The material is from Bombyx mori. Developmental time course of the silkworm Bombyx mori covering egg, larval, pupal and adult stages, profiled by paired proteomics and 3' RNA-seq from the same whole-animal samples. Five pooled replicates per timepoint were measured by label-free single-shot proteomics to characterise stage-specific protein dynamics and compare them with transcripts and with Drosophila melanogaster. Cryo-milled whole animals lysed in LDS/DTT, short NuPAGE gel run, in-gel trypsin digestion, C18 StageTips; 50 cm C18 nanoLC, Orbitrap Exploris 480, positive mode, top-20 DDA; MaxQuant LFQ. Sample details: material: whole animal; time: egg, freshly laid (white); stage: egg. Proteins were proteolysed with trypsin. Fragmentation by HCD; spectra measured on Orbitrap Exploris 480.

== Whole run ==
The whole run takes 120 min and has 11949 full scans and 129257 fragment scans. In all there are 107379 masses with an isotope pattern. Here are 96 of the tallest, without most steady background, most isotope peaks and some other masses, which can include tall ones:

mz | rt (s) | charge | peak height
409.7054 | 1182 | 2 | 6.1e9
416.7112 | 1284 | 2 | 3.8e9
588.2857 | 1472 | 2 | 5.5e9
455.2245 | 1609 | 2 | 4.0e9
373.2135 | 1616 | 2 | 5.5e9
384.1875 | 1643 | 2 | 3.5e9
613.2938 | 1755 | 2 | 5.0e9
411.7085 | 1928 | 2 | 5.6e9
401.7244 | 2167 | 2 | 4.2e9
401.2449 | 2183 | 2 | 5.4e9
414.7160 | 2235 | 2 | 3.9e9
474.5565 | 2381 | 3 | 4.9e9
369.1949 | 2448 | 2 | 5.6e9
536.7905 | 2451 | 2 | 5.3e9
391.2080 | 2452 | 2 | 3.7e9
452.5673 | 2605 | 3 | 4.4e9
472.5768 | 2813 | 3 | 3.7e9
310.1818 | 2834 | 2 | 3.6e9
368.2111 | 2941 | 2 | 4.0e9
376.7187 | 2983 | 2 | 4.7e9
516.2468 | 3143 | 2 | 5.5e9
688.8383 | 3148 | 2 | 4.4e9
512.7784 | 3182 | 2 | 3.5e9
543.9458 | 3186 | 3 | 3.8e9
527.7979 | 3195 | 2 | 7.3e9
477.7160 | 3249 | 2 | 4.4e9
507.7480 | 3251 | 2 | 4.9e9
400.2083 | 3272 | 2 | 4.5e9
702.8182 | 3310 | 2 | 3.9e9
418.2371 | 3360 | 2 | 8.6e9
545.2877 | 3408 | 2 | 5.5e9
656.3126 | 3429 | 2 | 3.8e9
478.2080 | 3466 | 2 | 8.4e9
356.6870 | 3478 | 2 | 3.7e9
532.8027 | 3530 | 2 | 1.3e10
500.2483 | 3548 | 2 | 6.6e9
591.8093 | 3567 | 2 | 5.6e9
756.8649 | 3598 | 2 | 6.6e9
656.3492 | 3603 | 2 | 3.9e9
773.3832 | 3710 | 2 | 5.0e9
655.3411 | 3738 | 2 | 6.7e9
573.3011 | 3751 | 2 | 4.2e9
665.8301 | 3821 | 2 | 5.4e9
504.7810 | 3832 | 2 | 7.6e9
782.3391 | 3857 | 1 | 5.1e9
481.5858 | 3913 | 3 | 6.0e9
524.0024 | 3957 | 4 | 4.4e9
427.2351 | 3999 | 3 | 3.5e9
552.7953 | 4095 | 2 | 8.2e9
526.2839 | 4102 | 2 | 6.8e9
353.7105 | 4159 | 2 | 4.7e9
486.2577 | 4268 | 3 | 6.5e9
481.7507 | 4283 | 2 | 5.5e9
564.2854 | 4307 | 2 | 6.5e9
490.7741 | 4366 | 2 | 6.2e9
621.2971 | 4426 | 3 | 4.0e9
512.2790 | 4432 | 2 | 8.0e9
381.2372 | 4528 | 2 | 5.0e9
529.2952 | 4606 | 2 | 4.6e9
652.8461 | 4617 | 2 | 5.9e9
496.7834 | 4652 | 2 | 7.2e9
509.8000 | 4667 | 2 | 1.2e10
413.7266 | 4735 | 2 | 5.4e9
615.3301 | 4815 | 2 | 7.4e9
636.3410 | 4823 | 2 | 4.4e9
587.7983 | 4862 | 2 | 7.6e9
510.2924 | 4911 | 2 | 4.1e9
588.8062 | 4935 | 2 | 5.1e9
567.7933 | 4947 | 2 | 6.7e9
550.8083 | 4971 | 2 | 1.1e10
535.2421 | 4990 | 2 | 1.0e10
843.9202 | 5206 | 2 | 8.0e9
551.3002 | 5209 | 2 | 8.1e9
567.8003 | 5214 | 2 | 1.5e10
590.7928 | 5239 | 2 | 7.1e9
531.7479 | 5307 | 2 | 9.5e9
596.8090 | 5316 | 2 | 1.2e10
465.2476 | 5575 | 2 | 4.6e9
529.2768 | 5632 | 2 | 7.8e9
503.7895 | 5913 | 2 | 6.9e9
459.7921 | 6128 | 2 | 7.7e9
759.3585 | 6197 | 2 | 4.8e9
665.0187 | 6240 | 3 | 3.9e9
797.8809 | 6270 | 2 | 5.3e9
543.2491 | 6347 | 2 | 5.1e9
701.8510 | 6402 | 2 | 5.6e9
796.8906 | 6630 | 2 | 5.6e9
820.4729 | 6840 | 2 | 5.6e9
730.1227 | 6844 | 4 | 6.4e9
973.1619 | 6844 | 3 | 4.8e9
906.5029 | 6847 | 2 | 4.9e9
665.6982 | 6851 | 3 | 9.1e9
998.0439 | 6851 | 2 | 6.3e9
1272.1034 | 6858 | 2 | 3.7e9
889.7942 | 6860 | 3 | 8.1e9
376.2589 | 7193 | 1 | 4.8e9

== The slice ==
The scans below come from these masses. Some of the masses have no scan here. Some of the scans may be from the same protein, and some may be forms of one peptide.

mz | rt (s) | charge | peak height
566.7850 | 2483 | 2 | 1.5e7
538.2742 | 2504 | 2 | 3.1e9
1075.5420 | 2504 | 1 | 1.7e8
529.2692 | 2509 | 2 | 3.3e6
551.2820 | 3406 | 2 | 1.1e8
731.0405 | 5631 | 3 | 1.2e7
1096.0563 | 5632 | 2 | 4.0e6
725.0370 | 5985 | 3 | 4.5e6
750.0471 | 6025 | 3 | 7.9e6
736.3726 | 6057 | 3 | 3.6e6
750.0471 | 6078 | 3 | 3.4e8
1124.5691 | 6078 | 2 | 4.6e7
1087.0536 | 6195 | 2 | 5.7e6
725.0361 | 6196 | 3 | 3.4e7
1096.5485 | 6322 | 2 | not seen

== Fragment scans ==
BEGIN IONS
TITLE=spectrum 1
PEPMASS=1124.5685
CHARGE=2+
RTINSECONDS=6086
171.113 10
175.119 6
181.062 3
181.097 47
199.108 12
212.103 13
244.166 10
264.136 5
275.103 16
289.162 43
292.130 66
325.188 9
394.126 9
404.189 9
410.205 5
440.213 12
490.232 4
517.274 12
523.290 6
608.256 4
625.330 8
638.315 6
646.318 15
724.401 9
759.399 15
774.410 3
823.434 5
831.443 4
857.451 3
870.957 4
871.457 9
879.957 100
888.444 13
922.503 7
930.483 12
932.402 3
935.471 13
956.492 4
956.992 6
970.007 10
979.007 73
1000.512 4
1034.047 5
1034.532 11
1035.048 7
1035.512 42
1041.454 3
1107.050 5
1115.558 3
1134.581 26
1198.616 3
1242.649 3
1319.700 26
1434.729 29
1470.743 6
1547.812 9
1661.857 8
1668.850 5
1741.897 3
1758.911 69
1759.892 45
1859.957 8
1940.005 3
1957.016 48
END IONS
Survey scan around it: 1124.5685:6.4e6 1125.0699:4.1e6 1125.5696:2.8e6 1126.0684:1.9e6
Peak identities: 175.119 [y1 +R], 289.162 [y3 +GG], 404.189 [y4 +D], 517.274 [y5 +I], 646.318 [y6 +E], 759.399 [y7 +I], 888.444 [y8 +E], 1035.512 [y9 +F], 1134.581 [y10 +V], 1319.700 [y11 +K(cam)], 1434.729 [y12 +D], 1547.812 [y13 +I], 774.410 [y13++], 1661.857 [y14 +N], 1758.911 [y15 +P], 879.957 [y15++], 1859.957 [y16 +T], 930.483 [y16++], 1957.016 [y17 +P], 979.007 [y17++], 292.130 [b2 +YQ], 490.232 [b4 +PT], 1741.897 [y15-NH3], 870.957 [y15-H2O++], 970.007 [y17-H2O++], 1034.532 [y18-NH3++], 275.103 [b2-NH3], 264.136 [a2], 1115.558 [precursor-H2O++], 171.113 [internal-PT-CO], 181.097 [internal-PT-H2O], 199.108 [internal-PT], 212.103 [internal-PN], 325.188 [internal-PNI], 410.205 [internal-PTPN], 440.213 [internal-PNID], 523.290 [internal-PTPNI], 625.330 [internal-PNIDK(cam)], 638.315 [internal-PTPNID], 724.401 [internal-PNIDK(cam)V]
Putative peptide: YQPTPNIDK(cam)VFEIEIDGGR (0.90)

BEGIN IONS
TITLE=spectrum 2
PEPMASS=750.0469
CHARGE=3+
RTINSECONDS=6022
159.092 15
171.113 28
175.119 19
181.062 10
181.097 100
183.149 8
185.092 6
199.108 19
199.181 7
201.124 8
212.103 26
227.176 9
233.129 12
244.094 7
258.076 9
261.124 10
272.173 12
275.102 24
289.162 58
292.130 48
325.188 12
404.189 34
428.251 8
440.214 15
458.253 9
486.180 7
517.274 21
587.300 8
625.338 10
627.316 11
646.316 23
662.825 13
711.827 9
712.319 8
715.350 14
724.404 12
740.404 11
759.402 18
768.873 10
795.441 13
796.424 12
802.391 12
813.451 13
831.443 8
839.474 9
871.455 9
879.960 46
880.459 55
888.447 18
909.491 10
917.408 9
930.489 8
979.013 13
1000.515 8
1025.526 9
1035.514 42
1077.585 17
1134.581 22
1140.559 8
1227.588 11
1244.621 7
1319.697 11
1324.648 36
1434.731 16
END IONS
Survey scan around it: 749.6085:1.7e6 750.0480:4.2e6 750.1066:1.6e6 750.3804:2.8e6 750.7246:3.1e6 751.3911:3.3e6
The same neutral mass as scan 1, in a different charge state. Shared peaks include scan 1's y8, y9, y10, y11, y12, y15++, y16++ and y17++.
Peak identities: 175.119 [y1 +R], 289.162 [y3 +GG], 404.189 [y4 +D], 517.274 [y5 +I], 646.316 [y6 +E], 759.402 [y7 +I], 888.447 [y8 +E], 1035.514 [y9 +F], 1134.581 [y10 +V], 1319.697 [y11 +K(cam)], 1434.731 [y12 +D], 879.960 [y15++ +PNI], 930.489 [y16++ +T], 979.013 [y17++ +P], 292.130 [b2 +YQ], 275.102 [b2-NH3], 325.188 [internal-PNI], 440.214 [internal-PNID], 724.404 [internal-PNIDK(cam)V], 880.459 [y15++ 13C]
Putative peptide: YQPTPNIDK(cam)VFEIEIDGGR (0.90)

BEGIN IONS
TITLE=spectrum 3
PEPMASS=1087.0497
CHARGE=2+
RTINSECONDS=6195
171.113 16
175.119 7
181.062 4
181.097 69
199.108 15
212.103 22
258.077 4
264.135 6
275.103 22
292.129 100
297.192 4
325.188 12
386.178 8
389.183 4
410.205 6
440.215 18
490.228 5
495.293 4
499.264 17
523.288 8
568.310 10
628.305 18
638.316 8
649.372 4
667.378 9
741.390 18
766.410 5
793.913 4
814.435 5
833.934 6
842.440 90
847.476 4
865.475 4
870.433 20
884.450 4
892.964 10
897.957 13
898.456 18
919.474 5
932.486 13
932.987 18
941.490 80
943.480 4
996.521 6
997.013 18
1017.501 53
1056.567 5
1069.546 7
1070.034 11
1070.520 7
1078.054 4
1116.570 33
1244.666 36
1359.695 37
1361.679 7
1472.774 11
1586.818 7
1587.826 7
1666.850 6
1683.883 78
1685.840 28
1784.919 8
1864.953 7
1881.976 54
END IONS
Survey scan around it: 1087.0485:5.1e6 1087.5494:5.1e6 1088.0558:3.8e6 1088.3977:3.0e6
Compared with scan 2, the neutral mass is about 75.03 Da lighter. Recurring here: scan 2's b2 and y1. Moved by the same mass, divided by the ion's charge: that scan's y11 to 1244.666, y12 to 1359.695, y15++ to 842.440, y16++ to 892.964, y17++ to 941.490.
Peak identities: 175.119 [y1 +R], 386.178 [y4 +D(-h2o)GG], 499.264 [y5 +I], 628.305 [y6 +E], 741.390 [y7 +I], 870.433 [y8 +E], 1017.501 [y9 +F], 1116.570 [y10 +V], 1244.666 [y11 +K], 1359.695 [y12 +D], 1472.774 [y13 +I], 1586.818 [y14 +N], 793.913 [y14++], 1683.883 [y15 +P], 842.440 [y15++], 1784.919 [y16 +T], 892.964 [y16++], 1881.976 [y17 +P], 941.490 [y17++], 292.129 [b2 +YQ], 389.183 [b3 +P], 490.228 [b4 +T], 1666.850 [y15-NH3], 833.934 [y15-NH3++], 884.450 [y16-NH3++], 1864.953 [y17-NH3], 932.486 [y17-H2O++], 996.521 [y18-H2O++], 997.013 [y18-NH3++], 275.103 [b2-NH3], 264.135 [a2], 1078.054 [precursor-H2O++], 171.113 [internal-PT-CO], 181.097 [internal-PT-H2O], 199.108 [internal-PT], 212.103 [internal-PN], 325.188 [internal-PNI], 410.205 [internal-PTPN], 440.215 [internal-PNID], 523.288 [internal-PTPNI], 568.310 [internal-PNIDK], 638.316 [internal-PTPNID], 667.378 [internal-PNIDKV], 932.987 [y17-H2O++ 13C], 1587.826 [y14 13C]
Putative peptide: YQPTPNIDKVFEIEID(-h2o)GGR (0.85)

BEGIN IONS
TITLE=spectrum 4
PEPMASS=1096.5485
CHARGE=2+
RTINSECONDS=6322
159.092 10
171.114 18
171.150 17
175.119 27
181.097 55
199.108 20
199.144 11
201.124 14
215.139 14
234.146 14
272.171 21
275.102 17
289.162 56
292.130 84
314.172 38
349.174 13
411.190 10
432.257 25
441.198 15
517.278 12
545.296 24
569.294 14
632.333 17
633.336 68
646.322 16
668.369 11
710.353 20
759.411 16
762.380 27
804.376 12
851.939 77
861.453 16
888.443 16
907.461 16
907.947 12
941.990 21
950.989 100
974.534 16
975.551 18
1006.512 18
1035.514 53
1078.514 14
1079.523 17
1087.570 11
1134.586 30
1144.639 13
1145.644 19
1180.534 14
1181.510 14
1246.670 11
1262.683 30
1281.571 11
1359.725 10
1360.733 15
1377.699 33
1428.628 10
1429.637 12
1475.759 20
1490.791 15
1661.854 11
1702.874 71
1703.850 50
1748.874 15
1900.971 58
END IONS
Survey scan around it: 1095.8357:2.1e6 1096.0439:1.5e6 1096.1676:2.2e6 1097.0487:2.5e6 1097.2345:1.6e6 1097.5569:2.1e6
Against scan 2, the neutral mass is about 56.04 Da lighter. Recurring here: scan 2's y1, y3, y5, y6, y7, y8, y9 and y10. Shifted by that mass, divided by the ion's charge: scan 2's y15++ to 851.939, y17++ to 950.989.
Peak identities: 175.119 [y1 +R], 289.162 [y3 +GG], 517.278 [y5 +ID], 646.322 [y6 +E], 759.411 [y7 +I], 888.443 [y8 +E], 1035.514 [y9 +F], 1134.586 [y10 +V], 1262.683 [y11 +K], 1377.699 [y12 +D], 1490.791 [y13 +I], 1702.874 [y15 +PN(deam)], 851.939 [y15++], 1900.971 [y17 +PT], 950.989 [y17++], 292.130 [b2 +YQ], 941.990 [y17-H2O++], 1006.512 [y18-NH3++], 275.102 [b2-NH3], 171.114 [internal-PT-CO], 181.097 [internal-PT-H2O], 199.108 [internal-PT], 411.190 [internal-PTPN(deam)], 441.198 [internal-PN(deam)ID], 569.294 [internal-PN(deam)IDK]
Putative peptide: YQPTPN(deam)IDKVFEIEIDGGR (0.95)

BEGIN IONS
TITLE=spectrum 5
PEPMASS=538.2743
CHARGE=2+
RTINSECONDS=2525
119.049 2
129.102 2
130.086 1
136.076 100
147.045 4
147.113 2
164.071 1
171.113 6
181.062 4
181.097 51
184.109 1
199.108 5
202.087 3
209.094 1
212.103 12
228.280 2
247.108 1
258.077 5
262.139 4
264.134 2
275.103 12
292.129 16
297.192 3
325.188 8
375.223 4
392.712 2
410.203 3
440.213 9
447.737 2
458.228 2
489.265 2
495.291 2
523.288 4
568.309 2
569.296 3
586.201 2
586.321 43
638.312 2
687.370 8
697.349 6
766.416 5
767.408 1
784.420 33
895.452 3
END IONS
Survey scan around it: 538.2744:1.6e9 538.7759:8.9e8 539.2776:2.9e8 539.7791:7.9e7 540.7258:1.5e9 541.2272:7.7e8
Relative to scan 2, this peptide measures about 1172.58 Da lighter. Recurring here: that scan's b2. Shifted by that mass, divided by the ion's charge: that scan's y11 to 147.113 (y1 here), y12 to 262.139 (y2 here), y17++ to 392.712 (y7++ here).
Peak identities: 147.113 [y1 +K], 262.139 [y2 +D], 375.223 [y3 +I], 489.265 [y4 +N], 586.321 [y5 +P], 687.370 [y6 +T], 784.420 [y7 +P], 392.712 [y7++], 292.129 [b2 +YQ], 129.102 [y1-H2O], 130.086 [y1-NH3], 568.309 [y5-H2O], 569.296 [y5-NH3], 766.416 [y7-H2O], 895.452 [y8-NH3], 447.737 [y8-H2O++], 275.103 [b2-NH3], 264.134 [a2], 171.113 [internal-PT-CO], 181.097 [internal-PT-H2O], 184.109 [internal-PN-CO], 199.108 [internal-PT], 212.103 [internal-PN], 325.188 [internal-PNI], 410.203 [internal-PTPN], 440.213 [internal-PNID], 523.288 [internal-PTPNI], 638.312 [internal-PTPNID], 136.076 [imm(Y)]
Putative peptide: YQPTPNIDK (0.99)

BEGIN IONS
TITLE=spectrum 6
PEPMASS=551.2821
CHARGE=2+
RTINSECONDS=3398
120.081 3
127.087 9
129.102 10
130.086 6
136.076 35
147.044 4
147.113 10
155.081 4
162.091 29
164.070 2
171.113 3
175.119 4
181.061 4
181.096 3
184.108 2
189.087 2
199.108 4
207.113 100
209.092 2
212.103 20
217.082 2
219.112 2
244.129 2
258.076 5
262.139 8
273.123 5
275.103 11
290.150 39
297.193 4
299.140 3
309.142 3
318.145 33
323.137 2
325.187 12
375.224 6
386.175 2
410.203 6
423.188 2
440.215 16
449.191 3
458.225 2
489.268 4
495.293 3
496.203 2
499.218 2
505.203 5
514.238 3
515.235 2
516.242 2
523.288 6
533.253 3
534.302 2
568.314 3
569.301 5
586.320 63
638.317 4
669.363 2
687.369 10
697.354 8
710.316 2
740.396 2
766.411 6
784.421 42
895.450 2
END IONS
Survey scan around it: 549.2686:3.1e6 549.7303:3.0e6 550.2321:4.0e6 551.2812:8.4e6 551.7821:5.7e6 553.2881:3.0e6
Relative to scan 5, the neutral mass is about 26.02 Da heavier. Recurring here: scan 5's y1, y2, y3, y4, y5, y6 and y7. Shifted by that mass: that scan's b2 to 318.145.
Peak identities: 147.113 [y1 +K], 262.139 [y2 +D], 375.224 [y3 +I], 489.268 [y4 +N], 586.320 [y5 +P], 687.369 [y6 +T], 784.421 [y7 +P], 318.145 [b2 +(+26)-YQ], 516.242 [b4 +PT], 129.102 [y1-H2O], 130.086 [y1-NH3], 244.129 [y2-H2O], 568.314 [y5-H2O], 669.363 [y6-H2O], 766.411 [y7-H2O], 895.450 [y8-NH3], 499.218 [b4-NH3], 710.316 [b6-NH3], 162.091 [a1], 290.150 [a2], 171.113 [internal-PT-CO], 181.096 [internal-PT-H2O], 184.108 [internal-PN-CO], 199.108 [internal-PT], 212.103 [internal-PN], 325.187 [internal-PNI], 410.203 [internal-PTPN], 440.215 [internal-PNID], 523.288 [internal-PTPNI], 638.317 [internal-PTPNID], 136.076 [imm(Y)]
Putative peptide: (+26)-YQPTPNIDK (0.90)

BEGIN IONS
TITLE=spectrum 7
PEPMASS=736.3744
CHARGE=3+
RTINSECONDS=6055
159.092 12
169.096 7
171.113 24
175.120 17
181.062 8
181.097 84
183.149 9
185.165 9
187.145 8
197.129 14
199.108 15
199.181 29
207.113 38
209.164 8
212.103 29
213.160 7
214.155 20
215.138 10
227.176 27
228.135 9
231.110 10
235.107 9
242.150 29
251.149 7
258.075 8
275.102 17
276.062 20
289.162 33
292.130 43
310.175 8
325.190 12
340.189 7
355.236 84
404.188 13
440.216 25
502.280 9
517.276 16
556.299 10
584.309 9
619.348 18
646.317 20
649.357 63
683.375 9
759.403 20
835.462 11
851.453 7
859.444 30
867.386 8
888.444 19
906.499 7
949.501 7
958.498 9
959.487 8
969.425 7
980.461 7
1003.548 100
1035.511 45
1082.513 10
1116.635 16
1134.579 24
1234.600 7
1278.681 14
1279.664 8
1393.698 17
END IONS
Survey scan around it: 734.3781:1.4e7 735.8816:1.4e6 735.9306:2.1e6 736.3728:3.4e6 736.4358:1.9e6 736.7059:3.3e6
Peak identities: none made
Putative peptide: no confident match

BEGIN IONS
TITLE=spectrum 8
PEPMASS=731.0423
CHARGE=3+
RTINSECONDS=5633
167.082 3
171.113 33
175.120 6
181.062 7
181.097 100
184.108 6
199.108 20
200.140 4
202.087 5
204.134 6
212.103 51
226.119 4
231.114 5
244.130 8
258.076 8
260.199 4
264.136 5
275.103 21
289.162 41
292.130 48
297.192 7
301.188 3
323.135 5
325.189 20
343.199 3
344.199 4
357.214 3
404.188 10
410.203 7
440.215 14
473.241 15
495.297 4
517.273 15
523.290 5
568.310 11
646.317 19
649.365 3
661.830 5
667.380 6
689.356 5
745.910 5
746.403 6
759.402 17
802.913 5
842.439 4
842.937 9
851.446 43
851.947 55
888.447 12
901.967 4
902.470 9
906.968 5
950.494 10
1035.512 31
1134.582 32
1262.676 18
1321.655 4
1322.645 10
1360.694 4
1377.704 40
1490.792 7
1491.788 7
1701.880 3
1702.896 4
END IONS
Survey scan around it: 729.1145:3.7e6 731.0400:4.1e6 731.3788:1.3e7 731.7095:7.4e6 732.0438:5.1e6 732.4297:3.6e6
Compared with scan 2, the neutral mass is about 57.01 Da lighter. The peaks in common include that scan's y3, y4, y5, y6, y7, y8, y9 and y10. Moved by the same mass, divided by the ion's charge: that scan's y11 to 1262.676, y12 to 1377.704, y15++ to 851.446, y16++ to 901.967, y17++ to 950.494.
Peak identities: 175.120 [y1 +R], 289.162 [y3 +GG], 404.188 [y4 +D], 517.273 [y5 +I], 646.317 [y6 +E], 759.402 [y7 +I], 888.447 [y8 +E], 1035.512 [y9 +F], 1134.582 [y10 +V], 1262.676 [y11 +K], 1377.704 [y12 +D], 689.356 [y12++], 1490.792 [y13 +I], 802.913 [y14++ +N], 1701.880 [y15 +P], 851.446 [y15++], 901.967 [y16++ +T], 950.494 [y17++ +P], 292.130 [b2 +YQ], 842.439 [y15-H2O++], 842.937 [y15-NH3++], 275.103 [b2-NH3], 264.136 [a2], 171.113 [internal-PT-CO], 181.097 [internal-PT-H2O], 184.108 [internal-PN-CO], 199.108 [internal-PT], 212.103 [internal-PN], 226.119 [internal-QP], 244.130 [internal-DK], 325.189 [internal-PNI], 343.199 [internal-DKV], 357.214 [internal-IDK], 410.203 [internal-PTPN], 440.215 [internal-PNID], 523.290 [internal-PTPNI], 568.310 [internal-PNIDK], 667.380 [internal-PNIDKV], 851.947 [y15++ 13C], 1491.788 [y13 13C], 1702.896 [y15 13C]
Putative peptide: YQPTPNIDKVFEIEIDGGR (0.99)

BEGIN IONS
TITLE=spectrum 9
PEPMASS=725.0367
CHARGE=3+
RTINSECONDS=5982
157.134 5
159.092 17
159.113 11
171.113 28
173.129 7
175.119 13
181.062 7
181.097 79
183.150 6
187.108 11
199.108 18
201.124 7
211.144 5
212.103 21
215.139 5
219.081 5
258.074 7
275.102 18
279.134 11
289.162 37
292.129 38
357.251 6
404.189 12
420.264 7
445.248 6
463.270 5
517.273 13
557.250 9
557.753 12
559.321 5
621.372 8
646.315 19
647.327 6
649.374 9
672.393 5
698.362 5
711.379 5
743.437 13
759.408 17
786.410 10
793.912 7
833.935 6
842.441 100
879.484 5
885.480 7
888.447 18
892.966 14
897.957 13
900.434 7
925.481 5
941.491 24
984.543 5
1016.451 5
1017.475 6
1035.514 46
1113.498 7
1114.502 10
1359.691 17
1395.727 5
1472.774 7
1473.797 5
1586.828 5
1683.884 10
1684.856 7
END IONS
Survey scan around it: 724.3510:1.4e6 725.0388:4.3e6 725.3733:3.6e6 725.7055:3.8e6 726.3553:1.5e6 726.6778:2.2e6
Same neutral mass as scan 3, in a different charge state, but 4 min earlier. A modification may sit on another residue here, which would move the fragments between the two sites. The peaks in common include that scan's y12, y13, y14, y14++, y15, y15++, y16++ and y17++.
Peak identities: 175.119 [y1 +R], 289.162 [y3 +GG], 404.189 [y4 +D], 517.273 [y5 +I], 646.315 [y6 +E], 759.408 [y7 +I], 888.447 [y8 +E], 1035.514 [y9 +F], 1359.691 [y12 +D(-h2o)KV], 1472.774 [y13 +I], 1586.828 [y14 +N], 793.912 [y14++], 1683.884 [y15 +P], 842.441 [y15++], 892.966 [y16++ +T], 941.491 [y17++ +P], 292.129 [b2 +YQ], 833.935 [y15-NH3++], 275.102 [b2-NH3], 171.113 [internal-PT-CO], 181.097 [internal-PT-H2O], 199.108 [internal-PT], 212.103 [internal-PN]
Putative peptide: YQPTPNID(-h2o)KVFEIEIDGGR (0.85)

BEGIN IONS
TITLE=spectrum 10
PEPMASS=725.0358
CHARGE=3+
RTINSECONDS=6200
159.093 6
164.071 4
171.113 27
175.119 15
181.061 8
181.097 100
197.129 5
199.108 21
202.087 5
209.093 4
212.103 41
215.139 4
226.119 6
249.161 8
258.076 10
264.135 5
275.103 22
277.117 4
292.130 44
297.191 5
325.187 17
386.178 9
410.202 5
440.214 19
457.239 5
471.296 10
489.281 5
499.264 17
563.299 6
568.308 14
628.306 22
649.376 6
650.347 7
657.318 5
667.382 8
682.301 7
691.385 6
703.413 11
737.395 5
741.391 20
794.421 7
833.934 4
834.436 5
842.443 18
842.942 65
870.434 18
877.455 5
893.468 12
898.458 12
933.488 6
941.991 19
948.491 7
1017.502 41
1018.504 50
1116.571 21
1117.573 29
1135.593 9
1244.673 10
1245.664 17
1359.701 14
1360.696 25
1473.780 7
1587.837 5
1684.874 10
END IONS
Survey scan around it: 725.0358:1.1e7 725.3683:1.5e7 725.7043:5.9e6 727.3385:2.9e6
The same neutral mass as scan 3, in a different charge state and at about the same time. Recurring here: that scan's y6, y7, y8, y9, y10, y11, y12 and y15++.
Peak identities: 175.119 [y1 +R], 386.178 [y4 +D(-h2o)GG], 499.264 [y5 +I], 628.306 [y6 +E], 741.391 [y7 +I], 870.434 [y8 +E], 1017.502 [y9 +F], 1116.571 [y10 +V], 1244.673 [y11 +K], 1359.701 [y12 +D], 842.443 [y15++ +PNI], 292.130 [b2 +YQ], 833.934 [y15-NH3++], 275.103 [b2-NH3], 264.135 [a2], 325.187 [internal-PNI], 410.202 [internal-PTPN], 440.214 [internal-PNID], 568.308 [internal-PNIDK], 667.382 [internal-PNIDKV], 834.436 [y15-NH3++ 13C], 1018.504 [y9 13C], 1117.573 [y10 13C]
Putative peptide: YQPTPNIDKVFEIEID(-h2o)GGR (0.85)

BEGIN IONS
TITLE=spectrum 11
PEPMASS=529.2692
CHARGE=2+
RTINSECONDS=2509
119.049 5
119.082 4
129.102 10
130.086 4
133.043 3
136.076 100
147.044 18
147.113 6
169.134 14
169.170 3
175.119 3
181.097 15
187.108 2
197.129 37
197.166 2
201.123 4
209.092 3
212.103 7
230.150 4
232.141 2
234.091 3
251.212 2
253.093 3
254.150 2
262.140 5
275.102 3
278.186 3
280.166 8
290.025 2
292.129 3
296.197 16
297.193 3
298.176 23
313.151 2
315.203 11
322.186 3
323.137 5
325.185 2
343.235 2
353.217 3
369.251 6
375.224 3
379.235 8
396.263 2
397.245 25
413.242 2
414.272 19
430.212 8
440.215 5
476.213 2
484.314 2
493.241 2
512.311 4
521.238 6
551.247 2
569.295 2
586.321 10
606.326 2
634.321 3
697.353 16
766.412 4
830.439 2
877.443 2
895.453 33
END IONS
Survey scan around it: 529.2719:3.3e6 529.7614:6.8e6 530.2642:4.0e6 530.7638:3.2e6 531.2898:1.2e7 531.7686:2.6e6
Compared with scan 5, this peptide measures about 18.01 Da lighter. Recurring here: scan 5's b2, y1, y2, y3 and y5. Shifted by that mass: that scan's y7 to 766.412.
Peak identities: 147.113 [y1 +K], 262.140 [y2 +D], 375.224 [y3 +I], 586.321 [y5 +PN], 766.412 [y7 +PT(-h2o)], 292.129 [b2 +YQ], 129.102 [y1-H2O], 130.086 [y1-NH3], 569.295 [y5-NH3], 877.443 [y8-NH3], 275.102 [b2-NH3], 325.185 [internal-PNI], 440.215 [internal-PNID], 136.076 [imm(Y)]
Putative peptide: YQPT(-h2o)PNIDK (0.75)

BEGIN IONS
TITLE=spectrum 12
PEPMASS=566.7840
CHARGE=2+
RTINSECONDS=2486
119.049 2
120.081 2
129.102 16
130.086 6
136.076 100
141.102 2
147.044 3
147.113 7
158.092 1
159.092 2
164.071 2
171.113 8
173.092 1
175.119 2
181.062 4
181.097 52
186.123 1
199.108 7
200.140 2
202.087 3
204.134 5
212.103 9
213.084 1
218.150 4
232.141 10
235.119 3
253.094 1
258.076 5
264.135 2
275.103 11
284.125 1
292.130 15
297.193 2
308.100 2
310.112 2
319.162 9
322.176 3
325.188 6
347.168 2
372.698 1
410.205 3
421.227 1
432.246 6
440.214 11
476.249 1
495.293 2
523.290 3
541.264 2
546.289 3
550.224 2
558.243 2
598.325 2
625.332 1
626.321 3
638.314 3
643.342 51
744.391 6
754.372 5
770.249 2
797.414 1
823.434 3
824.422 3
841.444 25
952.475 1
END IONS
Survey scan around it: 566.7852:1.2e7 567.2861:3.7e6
Compared with scan 5, the neutral mass is about 57.02 Da heavier. Shared peaks include scan 5's b2 and y1. Shifted by that mass: that scan's y2 to 319.162, y3 to 432.246, y4 to 546.289, y5 to 643.342, y6 to 744.391.
Peak identities: 147.113 [y1 +K], 319.162 [y2 +D(cam)], 432.246 [y3 +I], 546.289 [y4 +N], 643.342 [y5 +P], 322.176 [y5++], 744.391 [y6 +T], 372.698 [y6++], 841.444 [y7 +P], 421.227 [y7++], 292.130 [b2 +YQ], 129.102 [y1-H2O], 130.086 [y1-NH3], 625.332 [y5-H2O], 626.321 [y5-NH3], 823.434 [y7-H2O], 824.422 [y7-NH3], 952.475 [y8-NH3], 476.249 [y8-H2O++], 275.103 [b2-NH3], 264.135 [a2], 171.113 [internal-PT-CO], 181.097 [internal-PT-H2O], 199.108 [internal-PT], 212.103 [internal-PN], 325.188 [internal-PNI], 410.205 [internal-PTPN], 523.290 [internal-PTPNI], 136.076 [imm(Y)]
Putative peptide: YQPTPNID(cam)K (0.75)

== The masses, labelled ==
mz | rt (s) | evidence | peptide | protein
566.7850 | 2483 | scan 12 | YQPTPNID(cam)K (uncertain) | VG, if the peptide is right
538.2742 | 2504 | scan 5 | YQPTPNIDK | VG
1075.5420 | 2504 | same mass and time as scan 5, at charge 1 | YQPTPNIDK | VG
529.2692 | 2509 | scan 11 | YQPT(-h2o)PNIDK (uncertain) | VG, if the peptide is right
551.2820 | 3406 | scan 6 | (+26)-YQPTPNIDK | VG
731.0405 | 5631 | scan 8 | YQPTPNIDKVFEIEIDGGR | VG
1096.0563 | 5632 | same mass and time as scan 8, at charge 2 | YQPTPNIDKVFEIEIDGGR | VG
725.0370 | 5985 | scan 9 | YQPTPNID(-h2o)KVFEIEIDGGR | VG
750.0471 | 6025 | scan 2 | YQPTPNIDK(cam)VFEIEIDGGR | VG
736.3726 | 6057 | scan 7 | no label | -
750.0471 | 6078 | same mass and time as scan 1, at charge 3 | YQPTPNIDK(cam)VFEIEIDGGR | VG
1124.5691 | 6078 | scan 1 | YQPTPNIDK(cam)VFEIEIDGGR | VG
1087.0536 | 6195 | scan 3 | YQPTPNIDKVFEIEID(-h2o)GGR | VG
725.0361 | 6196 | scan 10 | YQPTPNIDKVFEIEID(-h2o)GGR | VG
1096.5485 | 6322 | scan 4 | YQPTPN(deam)IDKVFEIEIDGGR | VG

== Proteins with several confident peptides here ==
- Scans 1, 2, 3, 4, 5, 6, 8, 9 and 10: 2 peptides of Vitellogenin (VG, Q27309). These scans cover residues 104-122 of its 1782 residues. Scans 11 and 12 may belong here too.